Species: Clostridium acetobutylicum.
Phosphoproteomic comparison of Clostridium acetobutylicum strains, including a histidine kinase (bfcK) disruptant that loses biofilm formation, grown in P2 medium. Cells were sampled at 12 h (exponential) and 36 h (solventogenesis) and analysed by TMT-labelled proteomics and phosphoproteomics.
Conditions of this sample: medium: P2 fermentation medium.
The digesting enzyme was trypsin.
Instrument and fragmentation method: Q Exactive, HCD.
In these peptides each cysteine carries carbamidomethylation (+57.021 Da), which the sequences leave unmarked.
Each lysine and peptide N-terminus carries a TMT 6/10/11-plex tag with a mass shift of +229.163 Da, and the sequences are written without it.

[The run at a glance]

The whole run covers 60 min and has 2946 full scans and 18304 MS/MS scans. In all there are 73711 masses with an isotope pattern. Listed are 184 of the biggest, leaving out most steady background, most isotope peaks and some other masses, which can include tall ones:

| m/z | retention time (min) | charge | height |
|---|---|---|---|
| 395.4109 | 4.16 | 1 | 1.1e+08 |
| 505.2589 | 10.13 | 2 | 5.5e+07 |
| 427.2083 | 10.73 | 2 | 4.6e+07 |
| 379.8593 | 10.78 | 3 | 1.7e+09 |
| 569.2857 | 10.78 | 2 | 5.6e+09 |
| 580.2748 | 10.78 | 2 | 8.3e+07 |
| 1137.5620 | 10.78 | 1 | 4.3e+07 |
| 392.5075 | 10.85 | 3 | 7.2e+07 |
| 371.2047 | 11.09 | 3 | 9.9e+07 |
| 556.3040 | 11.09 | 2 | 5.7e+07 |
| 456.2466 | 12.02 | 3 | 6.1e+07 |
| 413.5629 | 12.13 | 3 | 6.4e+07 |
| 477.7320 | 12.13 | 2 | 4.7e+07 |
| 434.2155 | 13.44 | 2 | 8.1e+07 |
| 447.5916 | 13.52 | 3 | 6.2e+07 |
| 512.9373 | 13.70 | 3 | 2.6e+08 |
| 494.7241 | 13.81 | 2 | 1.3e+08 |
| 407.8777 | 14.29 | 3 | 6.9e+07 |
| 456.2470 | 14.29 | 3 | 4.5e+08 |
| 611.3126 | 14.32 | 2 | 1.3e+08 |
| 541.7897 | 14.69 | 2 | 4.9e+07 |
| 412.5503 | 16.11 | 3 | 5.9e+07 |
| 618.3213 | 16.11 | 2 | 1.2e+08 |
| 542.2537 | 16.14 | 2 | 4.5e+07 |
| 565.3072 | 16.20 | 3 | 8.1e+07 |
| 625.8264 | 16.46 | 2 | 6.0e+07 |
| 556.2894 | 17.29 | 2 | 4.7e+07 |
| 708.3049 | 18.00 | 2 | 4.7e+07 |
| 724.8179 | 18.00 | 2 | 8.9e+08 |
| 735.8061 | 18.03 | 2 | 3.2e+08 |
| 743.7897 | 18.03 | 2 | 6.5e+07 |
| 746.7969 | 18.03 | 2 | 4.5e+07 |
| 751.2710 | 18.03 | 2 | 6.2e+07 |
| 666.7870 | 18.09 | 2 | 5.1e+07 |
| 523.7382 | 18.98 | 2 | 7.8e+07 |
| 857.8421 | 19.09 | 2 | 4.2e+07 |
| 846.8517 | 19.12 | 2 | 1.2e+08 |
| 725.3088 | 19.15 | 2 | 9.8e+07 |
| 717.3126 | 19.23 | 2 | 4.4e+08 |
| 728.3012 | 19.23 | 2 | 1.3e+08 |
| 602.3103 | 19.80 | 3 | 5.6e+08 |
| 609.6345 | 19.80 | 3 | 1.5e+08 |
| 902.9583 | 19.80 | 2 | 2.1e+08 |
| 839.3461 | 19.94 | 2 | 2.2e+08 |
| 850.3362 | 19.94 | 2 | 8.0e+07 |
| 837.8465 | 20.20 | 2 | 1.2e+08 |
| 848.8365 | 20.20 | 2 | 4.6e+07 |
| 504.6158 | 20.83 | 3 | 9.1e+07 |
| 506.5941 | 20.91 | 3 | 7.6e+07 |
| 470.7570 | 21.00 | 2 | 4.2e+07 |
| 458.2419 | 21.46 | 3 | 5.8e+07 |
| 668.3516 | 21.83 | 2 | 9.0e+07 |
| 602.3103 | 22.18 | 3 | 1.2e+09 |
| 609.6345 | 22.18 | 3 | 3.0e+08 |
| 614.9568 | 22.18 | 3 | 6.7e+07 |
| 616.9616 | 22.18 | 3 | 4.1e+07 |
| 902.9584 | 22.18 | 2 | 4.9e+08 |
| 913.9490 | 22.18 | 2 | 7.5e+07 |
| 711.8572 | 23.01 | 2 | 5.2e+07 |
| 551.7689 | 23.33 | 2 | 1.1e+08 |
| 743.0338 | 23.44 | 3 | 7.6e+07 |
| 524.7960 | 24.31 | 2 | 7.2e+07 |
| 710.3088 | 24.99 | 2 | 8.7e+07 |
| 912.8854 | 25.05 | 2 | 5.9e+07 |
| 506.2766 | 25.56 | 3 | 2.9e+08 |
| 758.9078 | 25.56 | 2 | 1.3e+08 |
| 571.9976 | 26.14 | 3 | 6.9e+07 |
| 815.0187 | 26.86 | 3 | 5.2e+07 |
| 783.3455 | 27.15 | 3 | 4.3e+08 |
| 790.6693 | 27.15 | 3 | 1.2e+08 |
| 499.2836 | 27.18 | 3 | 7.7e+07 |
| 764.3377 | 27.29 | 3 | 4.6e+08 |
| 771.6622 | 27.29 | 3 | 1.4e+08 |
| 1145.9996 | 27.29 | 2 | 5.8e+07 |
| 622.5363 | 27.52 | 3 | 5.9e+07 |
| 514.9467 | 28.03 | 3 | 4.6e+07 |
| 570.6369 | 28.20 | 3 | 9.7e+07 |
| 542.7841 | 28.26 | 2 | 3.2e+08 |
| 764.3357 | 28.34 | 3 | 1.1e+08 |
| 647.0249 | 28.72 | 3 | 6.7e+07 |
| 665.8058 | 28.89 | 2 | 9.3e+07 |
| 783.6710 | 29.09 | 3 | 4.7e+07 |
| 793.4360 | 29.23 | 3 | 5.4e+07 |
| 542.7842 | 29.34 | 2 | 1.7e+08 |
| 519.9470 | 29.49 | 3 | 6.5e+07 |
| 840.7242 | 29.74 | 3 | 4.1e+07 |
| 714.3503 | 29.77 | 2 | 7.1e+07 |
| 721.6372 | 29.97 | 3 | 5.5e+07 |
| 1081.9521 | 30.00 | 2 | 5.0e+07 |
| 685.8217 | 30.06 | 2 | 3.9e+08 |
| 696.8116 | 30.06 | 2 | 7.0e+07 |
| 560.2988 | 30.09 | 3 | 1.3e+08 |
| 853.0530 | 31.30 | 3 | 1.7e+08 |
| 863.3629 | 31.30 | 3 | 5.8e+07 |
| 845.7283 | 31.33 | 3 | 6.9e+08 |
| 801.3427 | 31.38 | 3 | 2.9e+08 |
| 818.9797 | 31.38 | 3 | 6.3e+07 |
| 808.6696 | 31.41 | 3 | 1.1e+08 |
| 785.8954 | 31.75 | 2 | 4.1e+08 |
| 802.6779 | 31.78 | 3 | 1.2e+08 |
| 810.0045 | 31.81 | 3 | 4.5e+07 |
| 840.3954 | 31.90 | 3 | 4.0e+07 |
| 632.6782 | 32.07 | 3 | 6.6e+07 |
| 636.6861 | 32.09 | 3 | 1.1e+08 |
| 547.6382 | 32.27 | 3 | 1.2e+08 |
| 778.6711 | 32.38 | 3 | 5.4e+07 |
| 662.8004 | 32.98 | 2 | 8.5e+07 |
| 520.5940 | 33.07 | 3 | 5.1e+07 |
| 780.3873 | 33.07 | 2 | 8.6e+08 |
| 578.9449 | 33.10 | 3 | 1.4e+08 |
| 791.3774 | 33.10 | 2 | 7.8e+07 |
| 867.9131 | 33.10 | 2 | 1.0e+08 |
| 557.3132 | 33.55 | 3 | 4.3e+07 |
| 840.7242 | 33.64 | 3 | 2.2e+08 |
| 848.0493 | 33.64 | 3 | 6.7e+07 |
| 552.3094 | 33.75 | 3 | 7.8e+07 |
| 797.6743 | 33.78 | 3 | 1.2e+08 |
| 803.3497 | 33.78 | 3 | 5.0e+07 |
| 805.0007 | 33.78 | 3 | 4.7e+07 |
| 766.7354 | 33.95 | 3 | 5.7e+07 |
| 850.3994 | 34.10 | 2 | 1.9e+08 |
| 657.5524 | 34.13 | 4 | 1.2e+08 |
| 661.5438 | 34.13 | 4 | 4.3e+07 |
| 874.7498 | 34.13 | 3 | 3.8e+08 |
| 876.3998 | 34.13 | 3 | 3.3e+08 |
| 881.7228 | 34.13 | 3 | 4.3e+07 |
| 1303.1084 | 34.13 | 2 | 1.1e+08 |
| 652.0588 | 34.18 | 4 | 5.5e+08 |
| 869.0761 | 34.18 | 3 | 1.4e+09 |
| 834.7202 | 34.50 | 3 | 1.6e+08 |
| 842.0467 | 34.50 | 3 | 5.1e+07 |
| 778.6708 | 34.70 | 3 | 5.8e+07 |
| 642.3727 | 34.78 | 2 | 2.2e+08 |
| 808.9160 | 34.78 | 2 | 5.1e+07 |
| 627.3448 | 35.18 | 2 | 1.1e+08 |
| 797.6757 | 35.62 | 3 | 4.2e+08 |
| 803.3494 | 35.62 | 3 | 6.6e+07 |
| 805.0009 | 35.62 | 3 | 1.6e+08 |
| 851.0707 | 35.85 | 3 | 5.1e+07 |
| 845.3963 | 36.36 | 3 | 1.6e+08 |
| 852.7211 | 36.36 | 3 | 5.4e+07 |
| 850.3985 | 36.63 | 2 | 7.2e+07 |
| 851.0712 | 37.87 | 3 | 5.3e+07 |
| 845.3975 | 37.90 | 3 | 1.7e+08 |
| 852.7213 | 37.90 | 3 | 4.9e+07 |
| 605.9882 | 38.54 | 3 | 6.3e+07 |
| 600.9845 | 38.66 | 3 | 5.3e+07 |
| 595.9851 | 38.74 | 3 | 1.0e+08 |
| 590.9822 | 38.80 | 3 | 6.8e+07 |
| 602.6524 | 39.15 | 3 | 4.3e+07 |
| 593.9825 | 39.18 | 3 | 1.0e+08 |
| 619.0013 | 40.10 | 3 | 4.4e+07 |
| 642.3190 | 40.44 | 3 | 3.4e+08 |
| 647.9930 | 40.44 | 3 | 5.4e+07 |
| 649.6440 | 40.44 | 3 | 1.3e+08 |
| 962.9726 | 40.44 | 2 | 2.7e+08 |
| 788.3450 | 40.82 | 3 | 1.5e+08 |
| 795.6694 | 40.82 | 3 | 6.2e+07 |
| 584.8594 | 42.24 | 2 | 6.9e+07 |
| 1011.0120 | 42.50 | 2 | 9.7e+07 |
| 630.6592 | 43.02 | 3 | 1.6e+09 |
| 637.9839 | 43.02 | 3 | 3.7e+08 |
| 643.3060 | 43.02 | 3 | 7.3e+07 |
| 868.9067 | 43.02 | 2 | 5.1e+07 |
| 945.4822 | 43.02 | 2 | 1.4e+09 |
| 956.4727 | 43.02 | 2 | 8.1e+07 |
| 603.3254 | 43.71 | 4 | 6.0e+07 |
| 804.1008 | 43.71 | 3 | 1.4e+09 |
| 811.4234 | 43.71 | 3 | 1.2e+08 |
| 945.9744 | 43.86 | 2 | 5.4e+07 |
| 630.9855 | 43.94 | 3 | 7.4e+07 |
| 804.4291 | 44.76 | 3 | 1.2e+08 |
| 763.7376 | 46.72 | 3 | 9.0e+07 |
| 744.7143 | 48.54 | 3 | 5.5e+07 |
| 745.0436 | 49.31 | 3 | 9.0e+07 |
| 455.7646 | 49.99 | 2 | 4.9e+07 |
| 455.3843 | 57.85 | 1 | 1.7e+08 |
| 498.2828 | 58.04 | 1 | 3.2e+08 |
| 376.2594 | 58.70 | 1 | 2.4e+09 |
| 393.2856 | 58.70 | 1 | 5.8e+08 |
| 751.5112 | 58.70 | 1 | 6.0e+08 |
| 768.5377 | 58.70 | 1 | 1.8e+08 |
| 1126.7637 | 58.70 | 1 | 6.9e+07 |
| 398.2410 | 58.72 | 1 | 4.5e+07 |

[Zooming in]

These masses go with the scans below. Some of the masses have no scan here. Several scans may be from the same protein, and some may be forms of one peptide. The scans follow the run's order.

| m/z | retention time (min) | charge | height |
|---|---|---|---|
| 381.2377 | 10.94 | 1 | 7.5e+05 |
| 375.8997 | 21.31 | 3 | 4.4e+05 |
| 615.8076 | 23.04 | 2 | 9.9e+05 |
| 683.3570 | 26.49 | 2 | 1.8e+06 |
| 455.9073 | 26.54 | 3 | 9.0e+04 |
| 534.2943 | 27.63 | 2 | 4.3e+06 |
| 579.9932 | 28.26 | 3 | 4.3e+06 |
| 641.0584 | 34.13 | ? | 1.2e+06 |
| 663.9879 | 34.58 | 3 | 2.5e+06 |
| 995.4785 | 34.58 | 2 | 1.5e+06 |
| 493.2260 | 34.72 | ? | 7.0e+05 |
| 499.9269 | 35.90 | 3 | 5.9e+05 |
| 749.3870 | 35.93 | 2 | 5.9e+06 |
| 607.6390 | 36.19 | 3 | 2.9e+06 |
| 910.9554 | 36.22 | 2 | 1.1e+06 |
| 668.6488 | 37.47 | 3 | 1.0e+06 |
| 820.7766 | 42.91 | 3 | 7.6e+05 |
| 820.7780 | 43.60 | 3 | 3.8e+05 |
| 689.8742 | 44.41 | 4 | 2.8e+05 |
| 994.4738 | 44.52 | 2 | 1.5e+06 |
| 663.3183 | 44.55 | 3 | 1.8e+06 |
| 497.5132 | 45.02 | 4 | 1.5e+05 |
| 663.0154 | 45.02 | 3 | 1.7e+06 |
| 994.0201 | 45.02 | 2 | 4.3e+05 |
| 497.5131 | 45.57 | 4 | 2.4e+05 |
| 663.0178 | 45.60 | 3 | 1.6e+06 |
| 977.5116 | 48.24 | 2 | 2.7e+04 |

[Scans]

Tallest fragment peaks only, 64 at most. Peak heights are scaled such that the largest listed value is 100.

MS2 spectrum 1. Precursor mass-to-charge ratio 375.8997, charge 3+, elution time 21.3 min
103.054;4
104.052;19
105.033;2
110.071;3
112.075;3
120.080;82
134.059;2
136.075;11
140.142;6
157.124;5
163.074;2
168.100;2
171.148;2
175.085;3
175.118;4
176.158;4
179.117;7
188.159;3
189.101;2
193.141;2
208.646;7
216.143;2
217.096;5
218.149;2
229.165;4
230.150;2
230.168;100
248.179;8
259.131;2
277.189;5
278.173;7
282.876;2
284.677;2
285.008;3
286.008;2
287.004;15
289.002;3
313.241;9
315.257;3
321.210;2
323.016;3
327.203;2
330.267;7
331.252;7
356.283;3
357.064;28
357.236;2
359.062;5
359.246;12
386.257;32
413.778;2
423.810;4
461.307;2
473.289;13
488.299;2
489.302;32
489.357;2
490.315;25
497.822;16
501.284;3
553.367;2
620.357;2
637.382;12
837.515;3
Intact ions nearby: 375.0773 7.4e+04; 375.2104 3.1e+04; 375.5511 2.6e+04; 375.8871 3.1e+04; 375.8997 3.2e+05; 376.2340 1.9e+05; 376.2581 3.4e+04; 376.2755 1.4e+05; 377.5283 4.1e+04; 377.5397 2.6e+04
Likeliest peptide: no reliable match

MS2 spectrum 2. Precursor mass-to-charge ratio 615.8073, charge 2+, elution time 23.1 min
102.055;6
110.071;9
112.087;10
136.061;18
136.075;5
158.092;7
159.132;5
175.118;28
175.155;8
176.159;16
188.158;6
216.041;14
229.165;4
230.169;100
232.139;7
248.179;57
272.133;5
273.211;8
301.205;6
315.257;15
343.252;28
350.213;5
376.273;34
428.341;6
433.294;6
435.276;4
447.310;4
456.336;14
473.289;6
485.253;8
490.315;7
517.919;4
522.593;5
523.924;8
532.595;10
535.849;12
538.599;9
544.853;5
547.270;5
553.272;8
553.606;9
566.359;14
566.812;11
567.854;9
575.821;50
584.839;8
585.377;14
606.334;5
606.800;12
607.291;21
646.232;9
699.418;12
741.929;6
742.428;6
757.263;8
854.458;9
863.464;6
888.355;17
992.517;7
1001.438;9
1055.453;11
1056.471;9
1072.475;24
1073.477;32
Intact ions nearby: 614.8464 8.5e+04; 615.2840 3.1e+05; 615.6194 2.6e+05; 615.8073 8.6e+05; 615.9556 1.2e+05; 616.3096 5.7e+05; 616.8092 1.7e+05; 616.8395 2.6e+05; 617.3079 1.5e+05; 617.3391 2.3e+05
Likeliest peptide: LIENY[Phospho]NR
Reliability: 99%
Source protein: Protein-arginine kinase (mcsB, Q97EC3)
Peak labels:
ion	m/z
imm E	102.055
imm R-NH3	112.087
imm Y	136.075
y1-NH3	158.092
y1	175.118
imm Y(ph)	216.041
intact tag	230.169
y2-NH3	272.133
a1	315.257
b1	343.252
a2	428.341
b2	456.336
precursor-H3PO4²⁺	566.812
b3	585.377
precursor-H2O²⁺	606.800
precursor-NH3²⁺	607.291
y4	646.232
b4	699.418
y5-H2O	757.263
y6	888.355

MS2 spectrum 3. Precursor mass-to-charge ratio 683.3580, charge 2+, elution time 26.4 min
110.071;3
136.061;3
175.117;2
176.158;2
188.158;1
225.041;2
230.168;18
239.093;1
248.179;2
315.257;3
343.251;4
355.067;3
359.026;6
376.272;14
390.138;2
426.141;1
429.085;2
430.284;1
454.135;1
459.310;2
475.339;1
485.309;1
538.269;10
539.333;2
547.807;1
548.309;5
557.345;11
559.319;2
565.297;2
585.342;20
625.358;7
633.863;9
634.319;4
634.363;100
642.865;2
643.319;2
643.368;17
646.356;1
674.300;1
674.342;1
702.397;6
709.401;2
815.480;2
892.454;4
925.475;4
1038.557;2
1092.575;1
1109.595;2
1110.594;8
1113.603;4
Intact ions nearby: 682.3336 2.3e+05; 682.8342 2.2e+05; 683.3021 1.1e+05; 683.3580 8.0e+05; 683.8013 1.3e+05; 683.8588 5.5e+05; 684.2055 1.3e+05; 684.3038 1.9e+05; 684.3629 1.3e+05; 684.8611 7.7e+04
Likeliest peptide: ISESYT[Phospho]K
Reliability: 98%
Source protein: Uncharacterized protein (CA_C2136, Q97H77)
Peak labels:
ion	m/z
intact tag	230.168
a1	315.257
b1	343.251
y1	376.272
b2	430.284
y2-H3PO4	459.310
b3	559.319
precursor-H3PO4²⁺	634.363
b4	646.356
precursor-H2O²⁺	674.342
y4-H3PO4	709.401
b6-H3PO4	892.454
y6-H3PO4	925.475

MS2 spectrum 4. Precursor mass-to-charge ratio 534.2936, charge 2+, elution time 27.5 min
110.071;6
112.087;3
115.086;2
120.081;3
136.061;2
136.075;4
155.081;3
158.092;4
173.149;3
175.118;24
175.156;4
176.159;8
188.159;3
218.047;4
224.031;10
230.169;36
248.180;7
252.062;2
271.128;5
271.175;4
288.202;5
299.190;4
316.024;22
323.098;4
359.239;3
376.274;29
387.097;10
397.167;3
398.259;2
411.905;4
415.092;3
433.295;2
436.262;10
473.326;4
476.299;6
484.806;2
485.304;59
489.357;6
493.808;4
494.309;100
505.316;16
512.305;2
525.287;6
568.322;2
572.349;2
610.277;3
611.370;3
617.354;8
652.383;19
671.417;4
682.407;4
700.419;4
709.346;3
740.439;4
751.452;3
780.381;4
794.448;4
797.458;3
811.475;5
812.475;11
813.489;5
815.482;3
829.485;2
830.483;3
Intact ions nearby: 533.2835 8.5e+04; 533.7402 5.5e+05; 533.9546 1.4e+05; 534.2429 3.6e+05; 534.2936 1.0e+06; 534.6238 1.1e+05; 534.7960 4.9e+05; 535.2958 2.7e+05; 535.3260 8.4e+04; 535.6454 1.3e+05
Likeliest peptide: S[Phospho]VNVALR
Reliability: 99%
Source protein: Isocitrate dehydrogenase (citC, Q97KE7)
Peak labels:
ion	m/z
imm R-NH3	112.087
y1-NH3	158.092
y1	175.118
intact tag	230.169
y2-NH3	271.175
y2	288.202
y3	359.239
b1	397.167
b2-H3PO4	398.259
precursor-H3PO4²⁺	485.304
b3-H3PO4	512.305
precursor-H2O²⁺	525.287
y5	572.349
b3	610.277
b4-H3PO4	611.370
y6	671.417
b5-H3PO4	682.407
b4	709.346
b5	780.381

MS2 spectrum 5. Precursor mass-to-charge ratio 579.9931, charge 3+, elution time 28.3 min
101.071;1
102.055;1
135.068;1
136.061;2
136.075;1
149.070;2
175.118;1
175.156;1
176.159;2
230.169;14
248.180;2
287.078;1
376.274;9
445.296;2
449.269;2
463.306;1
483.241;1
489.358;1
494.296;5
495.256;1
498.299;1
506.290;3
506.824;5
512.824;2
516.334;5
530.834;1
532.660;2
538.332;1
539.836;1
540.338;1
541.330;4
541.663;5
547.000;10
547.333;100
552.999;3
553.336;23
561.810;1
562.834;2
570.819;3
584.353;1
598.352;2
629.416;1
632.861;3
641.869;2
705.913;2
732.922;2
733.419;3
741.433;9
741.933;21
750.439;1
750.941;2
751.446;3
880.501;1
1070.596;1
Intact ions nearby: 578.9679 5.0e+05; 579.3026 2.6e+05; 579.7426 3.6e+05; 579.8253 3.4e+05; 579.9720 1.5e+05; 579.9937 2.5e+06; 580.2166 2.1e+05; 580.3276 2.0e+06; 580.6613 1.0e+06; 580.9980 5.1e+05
Likeliest peptide: AIRPTENLAS[Phospho]K
Reliability: 99%
Source protein: Related to HTH domain of SpoOJ/ParA/ParB/repB family, involved in chromosome partitioning (CA_C0016, Q97N22)
Peak labels:
ion	m/z
imm E	102.055
intact tag	230.169
y1	376.274
y2-H3PO4	445.296
b6²⁺	449.269
b7²⁺	506.290
y3-H3PO4	516.334
precursor-H3PO4³⁺	547.333
b8²⁺	562.834
b9²⁺	598.352
y4-H3PO4	629.416
b10-H3PO4²⁺	632.861
b6-NH3	880.501
y8-H3PO4	1070.596

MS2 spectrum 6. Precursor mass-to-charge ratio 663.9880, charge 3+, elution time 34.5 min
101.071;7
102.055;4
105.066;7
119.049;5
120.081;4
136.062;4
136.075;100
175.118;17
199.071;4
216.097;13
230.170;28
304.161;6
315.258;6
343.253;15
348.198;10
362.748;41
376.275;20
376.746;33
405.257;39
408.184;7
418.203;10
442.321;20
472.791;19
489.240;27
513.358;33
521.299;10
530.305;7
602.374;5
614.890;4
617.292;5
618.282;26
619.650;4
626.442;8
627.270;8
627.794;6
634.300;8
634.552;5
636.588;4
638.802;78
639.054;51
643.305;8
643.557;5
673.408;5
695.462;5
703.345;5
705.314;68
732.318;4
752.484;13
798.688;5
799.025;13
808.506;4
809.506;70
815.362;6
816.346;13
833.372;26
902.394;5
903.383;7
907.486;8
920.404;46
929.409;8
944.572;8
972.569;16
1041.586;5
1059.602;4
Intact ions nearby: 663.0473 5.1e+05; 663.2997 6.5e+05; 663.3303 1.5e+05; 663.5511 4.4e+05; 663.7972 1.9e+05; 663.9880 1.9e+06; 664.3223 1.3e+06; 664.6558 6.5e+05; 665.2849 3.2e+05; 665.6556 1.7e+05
Likeliest peptide: IVALS[Phospho]GGYSQSEANER
Reliability: 99%
Source protein: Fructose-bisphosphate aldolase class 1 (fda, Q97TN4)
Peak labels:
ion	m/z
imm Q	101.071
imm E	102.055
imm Y	136.075
y1	175.118
internal SQ	216.097
intact tag	230.170
y2	304.161
a1	315.258
b1	343.253
y7-H2O²⁺	408.184
y3	418.203
b2	442.321
y4	489.240
b3	513.358
y5	618.282
b4	626.442
b5-H3PO4	695.462
y6	705.314
b6-H3PO4	752.484
b7-H3PO4	809.506
y7-H2O	815.362
y7-NH3	816.346
y7	833.372
y8-H2O	902.394
y8-NH3	903.383
b7	907.486
y8	920.404
b8-H3PO4	972.569
b9-H3PO4	1059.602

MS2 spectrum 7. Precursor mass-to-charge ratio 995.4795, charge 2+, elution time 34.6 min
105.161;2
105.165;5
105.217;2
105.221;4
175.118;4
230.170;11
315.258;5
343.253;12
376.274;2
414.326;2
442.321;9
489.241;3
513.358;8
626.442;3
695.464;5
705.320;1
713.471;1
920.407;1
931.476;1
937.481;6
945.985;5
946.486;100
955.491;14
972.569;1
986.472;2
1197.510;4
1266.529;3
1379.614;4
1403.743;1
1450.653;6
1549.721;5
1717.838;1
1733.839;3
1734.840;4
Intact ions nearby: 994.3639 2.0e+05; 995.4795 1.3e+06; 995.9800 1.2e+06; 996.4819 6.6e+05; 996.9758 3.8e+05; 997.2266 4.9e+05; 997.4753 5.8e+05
Same neutral mass as scan 6, in a different charge state and at about the same time. The peaks in common include scan 6's b1, b2, b3, b4, y1, y4, y6 and y8.
Likeliest peptide: IVALS[Phospho]GGYSQSEANER
Reliability: 99%
Source protein: Fructose-bisphosphate aldolase class 1 (fda, Q97TN4)
Peak labels:
ion	m/z
y1	175.118
intact tag	230.170
a1	315.258
b1	343.253
a2	414.326
b2	442.321
y4	489.241
b3	513.358
b4	626.442
b5-H3PO4	695.464
y6	705.320
y8	920.407
precursor-H3PO4²⁺	946.486
b8-H3PO4	972.569
precursor-H2O²⁺	986.472
y11	1197.510
y12-H3PO4	1266.529
y13-H3PO4	1379.614
b12-H3PO4	1403.743
y14-H3PO4	1450.653
y15-H3PO4	1549.721

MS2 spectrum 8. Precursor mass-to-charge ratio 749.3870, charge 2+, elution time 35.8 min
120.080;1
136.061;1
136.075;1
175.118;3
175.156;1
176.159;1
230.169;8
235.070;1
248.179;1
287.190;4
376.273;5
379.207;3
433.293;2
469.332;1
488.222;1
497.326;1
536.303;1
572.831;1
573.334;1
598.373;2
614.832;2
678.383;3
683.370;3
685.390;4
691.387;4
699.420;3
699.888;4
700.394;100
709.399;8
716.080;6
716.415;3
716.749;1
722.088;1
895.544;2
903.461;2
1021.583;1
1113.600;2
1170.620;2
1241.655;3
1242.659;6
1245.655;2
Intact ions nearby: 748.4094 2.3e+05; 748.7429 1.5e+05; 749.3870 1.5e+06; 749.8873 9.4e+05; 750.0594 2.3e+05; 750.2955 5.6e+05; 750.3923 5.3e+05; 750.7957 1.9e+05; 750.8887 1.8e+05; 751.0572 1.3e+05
Likeliest peptide: GPITTPVGS[Phospho]GFR
Reliability: 98%
Source protein: Isocitrate dehydrogenase (citC, Q97KE7)
Peak labels:
ion	m/z
imm F	120.080
y1	175.118
intact tag	230.169
b1	287.190
y3	379.207
a3	469.332
b3	497.326
b4	598.373
b5	699.420
precursor-H3PO4²⁺	700.394
b7	895.544
y9-H3PO4	903.461
b9-H3PO4	1021.583
y11-H3PO4	1113.600

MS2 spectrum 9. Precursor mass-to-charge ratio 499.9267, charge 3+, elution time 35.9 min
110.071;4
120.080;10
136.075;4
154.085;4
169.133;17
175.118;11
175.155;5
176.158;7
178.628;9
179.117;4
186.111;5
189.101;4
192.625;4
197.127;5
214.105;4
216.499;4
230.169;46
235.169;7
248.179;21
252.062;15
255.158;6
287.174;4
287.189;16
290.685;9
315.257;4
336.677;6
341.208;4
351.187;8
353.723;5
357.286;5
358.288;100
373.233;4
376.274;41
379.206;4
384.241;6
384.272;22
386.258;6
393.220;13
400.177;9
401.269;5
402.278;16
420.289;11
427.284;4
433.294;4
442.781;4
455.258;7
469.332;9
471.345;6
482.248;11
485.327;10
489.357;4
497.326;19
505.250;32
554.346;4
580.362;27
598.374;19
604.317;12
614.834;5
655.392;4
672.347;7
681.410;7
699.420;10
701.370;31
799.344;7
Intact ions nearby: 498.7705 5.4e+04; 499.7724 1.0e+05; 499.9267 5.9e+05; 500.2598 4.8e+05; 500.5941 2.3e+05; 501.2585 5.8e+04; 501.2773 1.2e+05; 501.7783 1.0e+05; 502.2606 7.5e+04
The same neutral mass as scan 8, at another charge and at about the same time. Recurring here: scan 8's b1, b3, b4, b5, y1 and y3.
Likeliest peptide: GPITTPVGS[Phospho]GFR
Reliability: 99%
Source protein: Isocitrate dehydrogenase (citC, Q97KE7)
Peak labels:
ion	m/z
imm F	120.080
y1	175.118
intact tag	230.169
b1	287.189
y7-H3PO4²⁺	351.187
y3	379.206
b2	384.241
y7²⁺	400.177
a3	469.332
b3	497.326
y5-H3PO4	505.250
b4-H2O	580.362
b4	598.374
y6-H3PO4	604.317
b5-H2O	681.410
b5	699.420
y7-H3PO4	701.370
y7	799.344

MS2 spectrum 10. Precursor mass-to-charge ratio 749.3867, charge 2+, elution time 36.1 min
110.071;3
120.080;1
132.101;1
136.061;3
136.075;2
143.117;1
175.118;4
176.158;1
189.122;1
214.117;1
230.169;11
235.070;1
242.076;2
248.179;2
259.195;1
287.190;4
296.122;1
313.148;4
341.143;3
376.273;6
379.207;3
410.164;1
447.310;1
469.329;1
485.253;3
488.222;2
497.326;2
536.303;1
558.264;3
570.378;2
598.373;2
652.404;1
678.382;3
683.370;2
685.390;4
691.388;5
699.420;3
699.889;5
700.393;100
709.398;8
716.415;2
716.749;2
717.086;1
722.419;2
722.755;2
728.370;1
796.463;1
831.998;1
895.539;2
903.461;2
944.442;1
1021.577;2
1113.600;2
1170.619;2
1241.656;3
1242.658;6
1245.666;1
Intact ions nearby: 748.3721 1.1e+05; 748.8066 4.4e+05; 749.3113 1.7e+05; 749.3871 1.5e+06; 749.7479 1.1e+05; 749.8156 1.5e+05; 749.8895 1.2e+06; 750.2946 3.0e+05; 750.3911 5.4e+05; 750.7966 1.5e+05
Same neutral mass as scan 9, in a different charge state and at about the same time. The peaks in common include that scan's b1, b3, b4, b5, y1 and y3.
Likeliest peptide: GPITTPVGS[Phospho]GFR
Reliability: 99%
Source protein: Isocitrate dehydrogenase (citC, Q97KE7)
Peak labels:
ion	m/z
imm F	120.080
y1	175.118
intact tag	230.169
a1	259.195
b1	287.190
y3	379.207
a3	469.329
b3	497.326
a4	570.378
b4	598.373
b5	699.420
precursor-H3PO4²⁺	700.393
b7	895.539
y9-H3PO4	903.461
b9-H3PO4	1021.577
y11-H3PO4	1113.600

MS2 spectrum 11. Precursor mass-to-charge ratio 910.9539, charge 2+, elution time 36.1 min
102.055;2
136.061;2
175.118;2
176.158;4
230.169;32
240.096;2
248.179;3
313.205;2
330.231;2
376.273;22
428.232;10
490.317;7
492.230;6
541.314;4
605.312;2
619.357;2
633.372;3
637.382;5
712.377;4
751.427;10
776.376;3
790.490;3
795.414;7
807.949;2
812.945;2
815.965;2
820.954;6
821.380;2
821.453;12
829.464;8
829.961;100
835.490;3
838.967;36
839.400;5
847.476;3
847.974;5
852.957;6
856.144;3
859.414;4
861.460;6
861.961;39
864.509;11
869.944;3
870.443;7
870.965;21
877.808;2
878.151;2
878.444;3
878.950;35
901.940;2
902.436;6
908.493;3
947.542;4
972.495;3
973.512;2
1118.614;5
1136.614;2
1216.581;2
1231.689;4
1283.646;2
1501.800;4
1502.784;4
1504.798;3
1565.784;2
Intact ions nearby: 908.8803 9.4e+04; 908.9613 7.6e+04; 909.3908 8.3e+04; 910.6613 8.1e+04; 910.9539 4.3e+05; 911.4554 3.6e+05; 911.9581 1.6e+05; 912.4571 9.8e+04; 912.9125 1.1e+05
Likeliest peptide: M[Oxidation]DIGNT[Phospho]INFNK
Reliability: 99%
Source protein: Similar to toxic anion resistance protein terA, ortholog of YCEH B.subtilis (CA_C1411, Q97J75)
Peak labels:
ion	m/z
intact tag	230.169
y1	376.273
b2-CH4SO	428.232
y2	490.317
b2	492.230
b3-CH4SO	541.314
b3	605.312
y3	637.382
b5-CH4SO	712.377
y4	751.427
b5	776.376
y5-NH3	847.476
b6-H3PO4	859.414
precursor-H3PO4²⁺	861.961
y5	864.509
precursor-CH4SO²⁺	878.950
precursor-H2O²⁺	901.940
precursor-NH3²⁺	902.436
y6-H3PO4	947.542
b7-H3PO4	972.495
y8-H3PO4	1118.614
y8	1216.581
y9-H3PO4	1231.689

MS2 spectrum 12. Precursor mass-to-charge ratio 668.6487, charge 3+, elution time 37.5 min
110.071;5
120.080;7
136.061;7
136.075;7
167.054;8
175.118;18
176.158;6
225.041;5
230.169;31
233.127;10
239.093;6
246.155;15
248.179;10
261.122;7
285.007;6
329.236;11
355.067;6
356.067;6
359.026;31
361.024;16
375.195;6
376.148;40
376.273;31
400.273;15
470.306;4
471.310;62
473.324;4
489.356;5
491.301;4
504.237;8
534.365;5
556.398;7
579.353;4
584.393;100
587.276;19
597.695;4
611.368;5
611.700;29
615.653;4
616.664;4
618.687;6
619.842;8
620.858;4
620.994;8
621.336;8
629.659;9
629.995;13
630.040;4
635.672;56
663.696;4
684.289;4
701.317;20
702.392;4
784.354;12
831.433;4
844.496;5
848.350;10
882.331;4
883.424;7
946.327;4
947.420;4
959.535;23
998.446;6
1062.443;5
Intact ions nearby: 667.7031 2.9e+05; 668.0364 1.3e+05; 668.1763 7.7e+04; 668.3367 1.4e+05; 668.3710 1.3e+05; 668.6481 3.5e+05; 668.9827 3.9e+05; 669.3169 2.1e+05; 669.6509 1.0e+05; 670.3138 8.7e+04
Likeliest peptide: VAALPYDVM[Oxidation]NT[Phospho]EEAR
Reliability: 99%
Source protein: Related to HTH domain of SpoOJ/ParA/ParB/repB family, involved in chromosome partitioning (CA_C0016, Q97N22)
Peak labels:
ion	m/z
imm Y	136.075
y1	175.118
intact tag	230.169
internal PY-CO	233.127
y2	246.155
internal PY	261.122
b1	329.236
y3	375.195
internal PYD	376.148
b2	400.273
b3	471.310
y4	504.237
a4	556.398
b4	584.393
y5-H3PO4	587.276
y6-H3PO4	701.317
y7-H3PO4	848.350
y7-CH4SO	882.331
y7	946.327
y8-H3PO4	947.420
b7	959.535
y9-H3PO4	1062.443

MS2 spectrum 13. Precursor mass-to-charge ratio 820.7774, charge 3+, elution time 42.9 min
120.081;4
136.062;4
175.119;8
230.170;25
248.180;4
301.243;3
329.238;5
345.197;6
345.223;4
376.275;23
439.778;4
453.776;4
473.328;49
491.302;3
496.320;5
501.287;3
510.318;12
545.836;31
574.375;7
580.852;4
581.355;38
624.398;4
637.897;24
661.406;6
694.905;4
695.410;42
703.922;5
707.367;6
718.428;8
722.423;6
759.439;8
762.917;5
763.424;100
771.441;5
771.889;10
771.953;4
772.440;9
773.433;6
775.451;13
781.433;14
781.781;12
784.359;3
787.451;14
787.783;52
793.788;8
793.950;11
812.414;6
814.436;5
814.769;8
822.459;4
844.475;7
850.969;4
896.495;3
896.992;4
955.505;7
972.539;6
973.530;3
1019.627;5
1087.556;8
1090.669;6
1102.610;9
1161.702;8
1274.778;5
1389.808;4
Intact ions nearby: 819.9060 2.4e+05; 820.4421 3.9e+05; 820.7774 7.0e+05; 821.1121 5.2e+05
Likeliest peptide: DKGFIAALDQS[Phospho]GGSTPK via the M+1 peak
Reliability: 99%
Source protein: Fructose-bisphosphate aldolase class 1 (fda, Q97TN4)
Peak labels:
ion	m/z
imm F	120.081
intact tag	230.170
b1	345.197
y1	376.275
b4²⁺	453.776
y2	473.328
b5²⁺	510.318
b6²⁺	545.836
y3	574.375
b7²⁺	581.355
b8²⁺	637.897
y4	661.406
b9²⁺	695.410
y5	718.428
b10²⁺	759.439
y6	775.451
precursor-H3PO4³⁺	787.783
b11-H3PO4²⁺	793.950
precursor-H2O³⁺	814.436
precursor-NH3³⁺	814.769
b12-H3PO4²⁺	822.459
y7-H3PO4	844.475
b13-H3PO4²⁺	850.969
y8-H3PO4	972.539
b5	1019.627
y9-H3PO4	1087.556
b6	1090.669
b7	1161.702
b8	1274.778
b9	1389.808

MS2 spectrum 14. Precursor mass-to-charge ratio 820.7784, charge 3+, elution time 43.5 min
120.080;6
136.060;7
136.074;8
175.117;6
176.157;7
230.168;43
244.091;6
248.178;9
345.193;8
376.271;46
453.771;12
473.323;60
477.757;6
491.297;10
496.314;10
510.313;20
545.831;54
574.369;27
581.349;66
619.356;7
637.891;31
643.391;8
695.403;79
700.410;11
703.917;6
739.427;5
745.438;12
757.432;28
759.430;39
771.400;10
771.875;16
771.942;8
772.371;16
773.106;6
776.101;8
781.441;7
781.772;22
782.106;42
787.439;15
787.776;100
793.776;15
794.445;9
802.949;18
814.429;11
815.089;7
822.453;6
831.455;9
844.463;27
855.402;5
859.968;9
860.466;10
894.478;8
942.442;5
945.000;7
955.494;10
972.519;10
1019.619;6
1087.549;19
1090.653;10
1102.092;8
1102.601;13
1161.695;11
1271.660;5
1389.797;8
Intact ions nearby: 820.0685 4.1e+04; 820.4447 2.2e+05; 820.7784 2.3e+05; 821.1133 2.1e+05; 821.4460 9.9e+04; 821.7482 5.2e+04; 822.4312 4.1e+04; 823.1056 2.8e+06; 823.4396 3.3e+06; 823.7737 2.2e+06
Likeliest peptide: DKGFIAALDQSGGS[Phospho]TPK via the M+1 peak
Reliability: 98%
Source protein: Fructose-bisphosphate aldolase class 1 (fda, Q97TN4)
Peak labels:
ion	m/z
imm F	120.080
intact tag	230.168
internal DQ	244.091
b1	345.193
y1	376.271
b4²⁺	453.771
y2	473.323
b5²⁺	510.313
b6²⁺	545.831
y3	574.369
b7²⁺	581.349
b8²⁺	637.891
y4-H3PO4	643.391
b9²⁺	695.403
y5-H3PO4	700.410
y6-H3PO4	757.432
b10²⁺	759.430
precursor-H3PO4³⁺	787.776
b11²⁺	802.949
precursor-H2O³⁺	814.429
b12-H2O²⁺	822.453
b12²⁺	831.455
y7-H3PO4	844.463
y6	855.402
b13²⁺	859.968
b13²⁺+i	860.466
b14-H3PO4²⁺	894.478
y7	942.442
b15-H3PO4²⁺	945.000
y8-H3PO4	972.519
b5	1019.619
y9-H3PO4	1087.549
b6	1090.653
b7	1161.695
y11-H3PO4	1271.660
b9	1389.797

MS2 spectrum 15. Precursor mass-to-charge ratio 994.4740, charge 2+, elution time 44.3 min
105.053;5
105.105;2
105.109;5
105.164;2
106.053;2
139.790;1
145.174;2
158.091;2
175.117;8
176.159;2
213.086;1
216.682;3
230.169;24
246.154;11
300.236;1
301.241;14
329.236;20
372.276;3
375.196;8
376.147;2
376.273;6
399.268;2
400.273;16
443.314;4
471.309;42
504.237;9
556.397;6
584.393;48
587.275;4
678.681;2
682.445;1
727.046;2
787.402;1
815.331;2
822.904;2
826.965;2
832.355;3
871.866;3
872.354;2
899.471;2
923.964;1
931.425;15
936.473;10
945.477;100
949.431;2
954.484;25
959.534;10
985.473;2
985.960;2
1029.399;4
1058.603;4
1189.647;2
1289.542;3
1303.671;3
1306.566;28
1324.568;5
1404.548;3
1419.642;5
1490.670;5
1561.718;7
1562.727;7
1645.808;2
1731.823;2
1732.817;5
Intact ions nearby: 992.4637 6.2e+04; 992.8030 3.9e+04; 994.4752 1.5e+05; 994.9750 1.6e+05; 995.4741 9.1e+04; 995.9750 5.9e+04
Relative to scan 12, this peptide measures about 15.99 Da lighter. Shared peaks include scan 12's b2, b3, b4, b7, y1, y2, y3 and y4.
Likeliest peptide: VAALPYDVMNT[Phospho]EEAR
Reliability: 99%
Source protein: Related to HTH domain of SpoOJ/ParA/ParB/repB family, involved in chromosome partitioning (CA_C0016, Q97N22)
Peak labels:
ion	m/z
y1-NH3	158.091
y1	175.117
intact tag	230.169
y2	246.154
a1	301.241
b1	329.236
a2	372.276
y3	375.196
internal PYD	376.147
b2	400.273
a3	443.314
b3	471.309
y4	504.237
a4	556.397
b4	584.393
y5-H3PO4	587.275
y7-H3PO4	832.355
y8-H3PO4	931.425
precursor-H3PO4²⁺	945.477
b7	959.534
precursor-NH3²⁺	985.960
y8	1029.399
b8	1058.603
b9	1189.647
b10	1303.671
y11-H3PO4	1306.566
y11	1404.548
y12-H3PO4	1419.642
y14-H3PO4	1561.718
y14-H3PO4+i	1562.727

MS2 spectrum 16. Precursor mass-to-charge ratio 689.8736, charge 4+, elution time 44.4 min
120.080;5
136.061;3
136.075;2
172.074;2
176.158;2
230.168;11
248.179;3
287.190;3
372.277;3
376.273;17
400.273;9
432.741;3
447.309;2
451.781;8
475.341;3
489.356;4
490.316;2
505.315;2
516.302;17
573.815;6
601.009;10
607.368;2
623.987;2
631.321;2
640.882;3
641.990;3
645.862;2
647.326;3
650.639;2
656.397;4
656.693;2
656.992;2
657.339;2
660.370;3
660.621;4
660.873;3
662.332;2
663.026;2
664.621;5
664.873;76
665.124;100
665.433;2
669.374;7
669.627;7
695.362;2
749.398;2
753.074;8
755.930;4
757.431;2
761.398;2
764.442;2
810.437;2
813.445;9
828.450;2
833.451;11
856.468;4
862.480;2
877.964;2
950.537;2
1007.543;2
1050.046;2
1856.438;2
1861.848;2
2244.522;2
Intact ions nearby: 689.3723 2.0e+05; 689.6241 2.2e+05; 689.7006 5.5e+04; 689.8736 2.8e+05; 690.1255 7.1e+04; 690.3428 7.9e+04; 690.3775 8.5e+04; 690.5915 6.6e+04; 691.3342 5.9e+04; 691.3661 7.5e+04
Likeliest peptide: GIPFPDKLS[Phospho]DDEGRDVVK via the M+2 peak
Reliability: 99%
Source protein: Protein-arginine kinase (mcsB, Q97EC3)
Peak labels:
ion	m/z
imm F	120.080
intact tag	230.168
b1	287.190
a2	372.277
y1	376.273
b2	400.273
y6²⁺	451.781
y2	475.341
y7²⁺	516.302
y8²⁺	573.815
b7²⁺	607.368
precursor-H3PO4⁴⁺	664.873
precursor-H3PO4⁴⁺+i	665.124
b10-H3PO4²⁺	755.930
b11-H3PO4²⁺	813.445
b6	856.468
b12-H3PO4²⁺	877.964

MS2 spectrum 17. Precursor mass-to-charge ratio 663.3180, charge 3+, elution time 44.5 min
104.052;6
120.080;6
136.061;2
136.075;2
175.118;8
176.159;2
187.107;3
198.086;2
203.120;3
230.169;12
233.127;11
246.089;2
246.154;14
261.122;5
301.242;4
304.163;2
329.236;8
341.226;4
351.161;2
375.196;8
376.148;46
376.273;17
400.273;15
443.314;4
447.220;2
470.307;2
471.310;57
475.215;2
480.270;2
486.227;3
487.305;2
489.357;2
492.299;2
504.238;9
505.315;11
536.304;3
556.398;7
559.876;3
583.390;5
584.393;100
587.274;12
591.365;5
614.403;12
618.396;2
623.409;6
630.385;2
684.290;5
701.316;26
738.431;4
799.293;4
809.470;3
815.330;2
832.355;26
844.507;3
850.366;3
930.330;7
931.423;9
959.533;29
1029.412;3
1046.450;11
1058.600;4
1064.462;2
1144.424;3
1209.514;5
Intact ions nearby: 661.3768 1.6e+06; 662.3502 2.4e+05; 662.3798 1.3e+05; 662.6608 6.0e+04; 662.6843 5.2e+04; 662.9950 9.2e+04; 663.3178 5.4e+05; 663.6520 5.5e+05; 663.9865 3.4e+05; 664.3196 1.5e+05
Same neutral mass as scan 15, at another charge and at about the same time. Shared peaks include that scan's b3, b4, b7, b8, y1, y2, y3 and y4.
Likeliest peptide: VAALPYDVMNT[Phospho]EEAR
Reliability: 99%
Source protein: Related to HTH domain of SpoOJ/ParA/ParB/repB family, involved in chromosome partitioning (CA_C0016, Q97N22)
Peak labels:
ion	m/z
imm M	104.052
imm Y	136.075
y1	175.118
intact tag	230.169
internal PY-CO	233.127
internal MN	246.089
y2	246.154
internal PY	261.122
a1	301.242
b1	329.236
y6-H3PO4²⁺	351.161
y3	375.196
internal PYD	376.148
b2	400.273
a3	443.314
b3	471.310
internal PYDV	475.215
y4-H2O	486.227
y4	504.238
a4	556.398
b4	584.393
y5-H3PO4	587.274
y6-H3PO4	701.316
y6	799.293
y7-H3PO4	832.355
b6	844.507
y7	930.330
y8-H3PO4	931.423
b7	959.533
y9-H3PO4	1046.450
b8	1058.600
y9	1144.424
y10-H3PO4	1209.514

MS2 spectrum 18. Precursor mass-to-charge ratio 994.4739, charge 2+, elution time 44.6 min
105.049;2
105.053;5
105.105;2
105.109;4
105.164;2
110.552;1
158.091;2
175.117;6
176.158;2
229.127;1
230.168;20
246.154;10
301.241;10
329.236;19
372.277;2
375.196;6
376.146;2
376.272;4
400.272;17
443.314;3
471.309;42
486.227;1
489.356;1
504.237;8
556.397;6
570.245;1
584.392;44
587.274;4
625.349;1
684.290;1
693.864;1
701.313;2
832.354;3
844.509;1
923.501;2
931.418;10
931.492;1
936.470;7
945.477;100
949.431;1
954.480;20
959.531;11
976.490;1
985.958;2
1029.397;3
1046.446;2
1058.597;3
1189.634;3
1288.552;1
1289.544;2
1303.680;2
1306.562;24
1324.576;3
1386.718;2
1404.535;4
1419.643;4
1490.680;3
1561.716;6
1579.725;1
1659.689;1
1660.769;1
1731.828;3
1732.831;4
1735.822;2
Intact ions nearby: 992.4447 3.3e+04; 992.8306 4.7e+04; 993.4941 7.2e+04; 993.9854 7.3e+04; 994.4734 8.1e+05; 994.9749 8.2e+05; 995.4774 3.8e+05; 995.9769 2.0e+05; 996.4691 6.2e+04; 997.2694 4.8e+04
The same precursor as scan 15 and at about the same time. The peaks in common include that scan's b9, b10, y1, y2, y3, y4, y8 and y11.
Likeliest peptide: VAALPYDVMNT[Phospho]EEAR
Reliability: 99%
Source protein: Related to HTH domain of SpoOJ/ParA/ParB/repB family, involved in chromosome partitioning (CA_C0016, Q97N22)
Peak labels:
ion	m/z
y1-NH3	158.091
y1	175.117
y2-NH3	229.127
intact tag	230.168
y2	246.154
a1	301.241
b1	329.236
a2	372.277
y3	375.196
internal PYD	376.146
b2	400.272
a3	443.314
b3	471.309
y4-H2O	486.227
y4	504.237
a4	556.397
b4	584.392
y5-H3PO4	587.274
y6-H3PO4	701.313
y7-H3PO4	832.354
b6	844.509
y8-H3PO4	931.418
precursor-H3PO4²⁺	945.477
b7	959.531
precursor-NH3²⁺	985.958
y8	1029.397
y9-H3PO4	1046.446
b8	1058.597
b9	1189.634
b10	1303.680
y11-H3PO4	1306.562
b11-H3PO4	1386.718
y11	1404.535
y12-H3PO4	1419.643
y13-H3PO4	1490.680
y14-H3PO4	1561.716
y14	1659.689

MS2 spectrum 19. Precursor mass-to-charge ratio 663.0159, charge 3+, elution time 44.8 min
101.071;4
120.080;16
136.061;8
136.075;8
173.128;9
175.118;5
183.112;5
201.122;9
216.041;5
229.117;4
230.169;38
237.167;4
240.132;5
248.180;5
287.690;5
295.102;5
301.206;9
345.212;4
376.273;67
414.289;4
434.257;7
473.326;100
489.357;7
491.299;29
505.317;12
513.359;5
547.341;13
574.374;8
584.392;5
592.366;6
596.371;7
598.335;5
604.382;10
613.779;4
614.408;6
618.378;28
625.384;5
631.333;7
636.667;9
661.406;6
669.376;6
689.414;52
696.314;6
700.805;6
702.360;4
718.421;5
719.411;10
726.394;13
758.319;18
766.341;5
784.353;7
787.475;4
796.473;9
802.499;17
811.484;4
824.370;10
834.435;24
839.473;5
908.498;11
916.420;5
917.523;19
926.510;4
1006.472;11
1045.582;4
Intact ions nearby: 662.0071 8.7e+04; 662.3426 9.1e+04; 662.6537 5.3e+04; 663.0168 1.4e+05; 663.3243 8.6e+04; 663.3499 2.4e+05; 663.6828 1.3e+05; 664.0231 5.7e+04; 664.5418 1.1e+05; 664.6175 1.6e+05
Likeliest peptide: GFIAALDQS[Phospho]GGSTPK
Reliability: 98%
Source protein: Fructose-bisphosphate aldolase class 1 (fda, Q97TN4)
Peak labels:
ion	m/z
imm Q	101.071
imm F	120.080
internal LD-CO	201.122
internal LD	229.117
intact tag	230.169
y2²⁺	237.167
y3²⁺	287.690
y1	376.273
b2	434.257
y2	473.326
b3	547.341
y3	574.374
b4	618.378
y4	661.406
b5	689.414
y5	718.421
b6	802.499
b7	917.523
b8	1045.582

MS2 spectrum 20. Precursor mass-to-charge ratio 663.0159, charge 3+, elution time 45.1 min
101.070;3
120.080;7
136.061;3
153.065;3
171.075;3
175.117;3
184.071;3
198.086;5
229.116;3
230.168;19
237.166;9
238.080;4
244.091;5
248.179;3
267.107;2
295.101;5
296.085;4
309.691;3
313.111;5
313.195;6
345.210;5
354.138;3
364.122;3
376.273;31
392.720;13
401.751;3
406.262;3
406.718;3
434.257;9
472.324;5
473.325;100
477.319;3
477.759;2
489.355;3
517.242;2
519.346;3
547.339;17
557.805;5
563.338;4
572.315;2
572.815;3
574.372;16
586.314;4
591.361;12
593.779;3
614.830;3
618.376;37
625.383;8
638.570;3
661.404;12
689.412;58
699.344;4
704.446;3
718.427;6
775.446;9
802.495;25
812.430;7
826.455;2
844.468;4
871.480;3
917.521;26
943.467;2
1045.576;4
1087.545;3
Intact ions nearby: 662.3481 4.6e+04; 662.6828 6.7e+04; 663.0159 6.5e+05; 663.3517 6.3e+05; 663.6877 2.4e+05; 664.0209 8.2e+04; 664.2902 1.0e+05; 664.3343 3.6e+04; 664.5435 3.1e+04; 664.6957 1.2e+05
Same precursor as scan 19 and at about the same time. Recurring here: scan 19's b7, b8, y1, y2, y2²⁺, y3, y4 and y5.
Likeliest peptide: GFIAALDQS[Phospho]GGSTPK
Reliability: 99%
Source protein: Fructose-bisphosphate aldolase class 1 (fda, Q97TN4)
Peak labels:
ion	m/z
imm Q	101.070
imm F	120.080
internal LD	229.116
intact tag	230.168
y2²⁺	237.166
internal DQ	244.091
y1	376.273
a2	406.262
b2	434.257
y2	473.325
a3	519.346
b3	547.339
y3	574.372
b4	618.376
y4	661.404
b5	689.412
y5	718.427
y6	775.446
b6	802.495
y7-H3PO4	844.468
b7	917.521
b8	1045.576
y9-H3PO4	1087.545

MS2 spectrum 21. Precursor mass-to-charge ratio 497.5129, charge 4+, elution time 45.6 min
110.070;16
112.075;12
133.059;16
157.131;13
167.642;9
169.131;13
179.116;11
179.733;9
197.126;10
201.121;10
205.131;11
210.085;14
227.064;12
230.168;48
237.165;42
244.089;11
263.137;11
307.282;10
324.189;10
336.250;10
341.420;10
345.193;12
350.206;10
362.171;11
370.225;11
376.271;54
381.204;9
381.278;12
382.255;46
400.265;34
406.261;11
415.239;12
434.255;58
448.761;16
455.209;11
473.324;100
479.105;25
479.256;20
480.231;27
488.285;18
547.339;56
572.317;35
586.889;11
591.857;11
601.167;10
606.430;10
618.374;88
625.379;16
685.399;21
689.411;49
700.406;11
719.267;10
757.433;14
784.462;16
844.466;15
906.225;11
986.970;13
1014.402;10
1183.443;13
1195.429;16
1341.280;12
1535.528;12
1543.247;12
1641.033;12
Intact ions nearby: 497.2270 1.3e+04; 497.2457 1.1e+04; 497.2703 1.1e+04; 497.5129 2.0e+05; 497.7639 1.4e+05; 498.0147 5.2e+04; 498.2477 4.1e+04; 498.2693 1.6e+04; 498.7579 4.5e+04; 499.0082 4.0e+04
The same neutral mass as scan 19, in a different charge state. A modification may sit on another residue here, which would move the fragments between the two sites. Recurring here: scan 19's b2, b3, b4, b5, y1, y2 and y2²⁺.
Likeliest peptide: GFIAALDQSGGST[Phospho]PK
Reliability: 70%
Competing matches: GFIAALDQSGGS[Phospho]TPK, probability 25%
The site of the modification is ambiguous.
Source protein: Fructose-bisphosphate aldolase class 1 (fda, Q97TN4)
Peak labels (first sequence):
ion	m/z
intact tag	230.168
y2²⁺	237.165
y1	376.271
a2	406.261
b2	434.255
y2	473.324
b3	547.339
b4	618.374
b5	689.411
y5-H3PO4	700.406
y6-H3PO4	757.433
y7-H3PO4	844.466

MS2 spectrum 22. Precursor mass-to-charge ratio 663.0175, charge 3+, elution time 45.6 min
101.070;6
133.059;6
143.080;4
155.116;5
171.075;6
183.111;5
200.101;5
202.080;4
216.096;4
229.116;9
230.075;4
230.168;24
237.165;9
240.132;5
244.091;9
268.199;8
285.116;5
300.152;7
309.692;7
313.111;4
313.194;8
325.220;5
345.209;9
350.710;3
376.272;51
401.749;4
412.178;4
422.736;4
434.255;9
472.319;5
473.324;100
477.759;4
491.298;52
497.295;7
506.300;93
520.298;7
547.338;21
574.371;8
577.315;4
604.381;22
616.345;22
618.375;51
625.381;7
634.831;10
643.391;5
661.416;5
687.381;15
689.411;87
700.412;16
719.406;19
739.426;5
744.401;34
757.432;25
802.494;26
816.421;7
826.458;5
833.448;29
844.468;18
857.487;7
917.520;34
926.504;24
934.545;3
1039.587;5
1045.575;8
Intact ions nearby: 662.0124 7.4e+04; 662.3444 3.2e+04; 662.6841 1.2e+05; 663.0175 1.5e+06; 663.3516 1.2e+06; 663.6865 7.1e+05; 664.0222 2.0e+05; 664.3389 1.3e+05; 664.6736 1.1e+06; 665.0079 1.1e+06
Same precursor as scan 19. A modification may sit on another residue here, which would move the fragments between the two sites. The peaks in common include that scan's b5, b6, b7, b8, y1, y2, y2²⁺ and y3.
Likeliest peptide: GFIAALDQSGGS[Phospho]TPK
Reliability: 95%
Competing matches: GFIAALDQSGGST[Phospho]PK, probability 5%
The site of the modification is ambiguous.
Source protein: Fructose-bisphosphate aldolase class 1 (fda, Q97TN4)
Peak labels (first sequence):
ion	m/z
imm Q	101.070
internal AA	143.080
internal SGG	202.080
internal QS	216.096
internal LD	229.116
intact tag	230.168
y2²⁺	237.165
internal DQ	244.091
internal ALD	300.152
y5-H3PO4²⁺	350.710
y1	376.272
y7-H3PO4²⁺	422.736
b2	434.255
y2	473.324
b3	547.338
y3	574.371
b4	618.375
y4-H3PO4	643.391
a5	661.416
b5	689.411
y5-H3PO4	700.412
y6-H3PO4	757.432
b6	802.494
y7-H3PO4	844.468
b7	917.520
b8	1045.575

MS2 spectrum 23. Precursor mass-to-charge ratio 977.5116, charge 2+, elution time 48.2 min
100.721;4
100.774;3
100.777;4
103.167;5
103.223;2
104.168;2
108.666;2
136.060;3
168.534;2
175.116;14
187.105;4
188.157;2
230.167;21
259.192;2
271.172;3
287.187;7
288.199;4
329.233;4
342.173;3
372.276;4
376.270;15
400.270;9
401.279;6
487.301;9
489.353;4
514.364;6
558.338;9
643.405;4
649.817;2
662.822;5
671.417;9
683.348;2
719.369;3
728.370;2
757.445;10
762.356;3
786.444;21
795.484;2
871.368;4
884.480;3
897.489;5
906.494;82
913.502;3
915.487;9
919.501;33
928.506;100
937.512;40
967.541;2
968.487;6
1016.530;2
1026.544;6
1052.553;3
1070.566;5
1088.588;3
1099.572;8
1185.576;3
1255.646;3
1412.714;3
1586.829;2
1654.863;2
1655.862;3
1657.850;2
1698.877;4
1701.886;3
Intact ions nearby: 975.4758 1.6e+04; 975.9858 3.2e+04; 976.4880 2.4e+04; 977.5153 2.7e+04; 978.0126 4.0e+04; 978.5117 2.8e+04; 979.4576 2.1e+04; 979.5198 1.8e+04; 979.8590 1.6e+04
Likeliest peptide: GLSALDETT[Phospho]NELLLR
Reliability: 95%
Source protein: Similar to toxic anion resistance protein terA, ortholog of YCEH B.subtilis (CA_C1411, Q97J75)
Peak labels:
ion	m/z
y1	175.116
intact tag	230.167
a1	259.192
y2-NH3	271.172
b1	287.187
y2	288.199
a2	372.276
b2	400.270
y3	401.279
b3	487.301
y4	514.364
b4	558.338
y5	643.405
b5	671.417
y6	757.445
b6	786.444
b7	915.487
precursor-H3PO4²⁺	928.506
precursor-H2O²⁺	968.487
b8	1016.530
y9-H3PO4	1070.566
b9-H3PO4	1099.572

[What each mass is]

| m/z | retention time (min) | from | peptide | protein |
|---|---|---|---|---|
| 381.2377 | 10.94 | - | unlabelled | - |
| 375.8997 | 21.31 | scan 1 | unlabelled | - |
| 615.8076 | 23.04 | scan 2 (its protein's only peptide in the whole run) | LIENY[Phospho]NR | mcsB (rests on one peptide) |
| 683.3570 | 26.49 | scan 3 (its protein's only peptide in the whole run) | ISESYT[Phospho]K | Uncharacterized protein (Q97H77) (rests on one peptide) |
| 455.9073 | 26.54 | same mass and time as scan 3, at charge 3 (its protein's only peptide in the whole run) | ISESYT[Phospho]K | Uncharacterized protein (Q97H77) (rests on one peptide) |
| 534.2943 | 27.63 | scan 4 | S[Phospho]VNVALR | citC |
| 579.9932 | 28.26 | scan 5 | AIRPTENLAS[Phospho]K | Related to HTH domain of SpoOJ/ParA/ParB/repB family, involved in chromosome partitioning (Q97N22) |
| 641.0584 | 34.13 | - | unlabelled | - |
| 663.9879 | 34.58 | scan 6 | IVALS[Phospho]GGYSQSEANER | fda |
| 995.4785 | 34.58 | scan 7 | IVALS[Phospho]GGYSQSEANER | fda |
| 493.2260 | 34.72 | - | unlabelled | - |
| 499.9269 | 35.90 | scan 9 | GPITTPVGS[Phospho]GFR | citC |
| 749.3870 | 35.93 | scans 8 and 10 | GPITTPVGS[Phospho]GFR | citC |
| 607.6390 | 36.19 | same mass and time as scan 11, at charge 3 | M[Oxidation]DIGNT[Phospho]INFNK | Similar to toxic anion resistance protein terA, ortholog of YCEH B.subtilis (Q97J75) |
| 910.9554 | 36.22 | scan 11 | M[Oxidation]DIGNT[Phospho]INFNK | Similar to toxic anion resistance protein terA, ortholog of YCEH B.subtilis (Q97J75) |
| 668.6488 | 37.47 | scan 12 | VAALPYDVM[Oxidation]NT[Phospho]EEAR | Related to HTH domain of SpoOJ/ParA/ParB/repB family, involved in chromosome partitioning (Q97N22) |
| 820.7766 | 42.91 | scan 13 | DKGFIAALDQS[Phospho]GGSTPK via the M+1 peak | fda |
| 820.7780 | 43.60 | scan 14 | DKGFIAALDQSGGS[Phospho]TPK via the M+1 peak | fda |
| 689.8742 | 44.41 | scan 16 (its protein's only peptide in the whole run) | GIPFPDKLS[Phospho]DDEGRDVVK via the M+2 peak | mcsB (rests on one peptide) |
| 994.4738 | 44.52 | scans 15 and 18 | VAALPYDVMNT[Phospho]EEAR | Related to HTH domain of SpoOJ/ParA/ParB/repB family, involved in chromosome partitioning (Q97N22) |
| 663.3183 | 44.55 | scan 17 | VAALPYDVMNT[Phospho]EEAR | Related to HTH domain of SpoOJ/ParA/ParB/repB family, involved in chromosome partitioning (Q97N22) |
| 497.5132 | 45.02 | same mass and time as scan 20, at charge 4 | GFIAALDQS[Phospho]GGSTPK | fda |
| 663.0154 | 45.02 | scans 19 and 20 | GFIAALDQS[Phospho]GGSTPK | fda |
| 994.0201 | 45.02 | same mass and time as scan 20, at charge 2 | GFIAALDQS[Phospho]GGSTPK | fda |
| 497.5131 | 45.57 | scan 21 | GFIAALDQSGGST[Phospho]PK (site uncertain) | fda |
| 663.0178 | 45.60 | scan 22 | GFIAALDQSGGS[Phospho]TPK (site uncertain) | fda |
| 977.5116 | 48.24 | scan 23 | GLSALDETT[Phospho]NELLLR | Similar to toxic anion resistance protein terA, ortholog of YCEH B.subtilis (Q97J75) |

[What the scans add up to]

- Scans 2 and 16: 2 peptides of Protein-arginine kinase (mcsB, Q97EC3). These scans cover residues 28-45 and 87-93 of its 340 residues.
- Scans 4, 8, 9 and 10: 2 peptides of Isocitrate dehydrogenase (citC, Q97KE7). These scans cover residues 70-88 of its 334 residues.
- Scans 5, 12, 15, 17 and 18: 2 peptides of Related to HTH domain of SpoOJ/ParA/ParB/repB family, involved in chromosome partitioning (CA_C0016, Q97N22). These scans cover residues 9-34 of its 414 residues.
- Scans 6, 7, 13, 14, 19, 20, 21 and 22: 3 peptides of Fructose-bisphosphate aldolase class 1 (fda, Q97TN4). These scans cover residues 12-28 and 235-250 of its 295 residues.
- Scans 11 and 23: 2 peptides of Similar to toxic anion resistance protein terA, ortholog of YCEH B.subtilis (CA_C1411, Q97J75). These scans cover residues 1-11 and 281-295 of its 371 residues.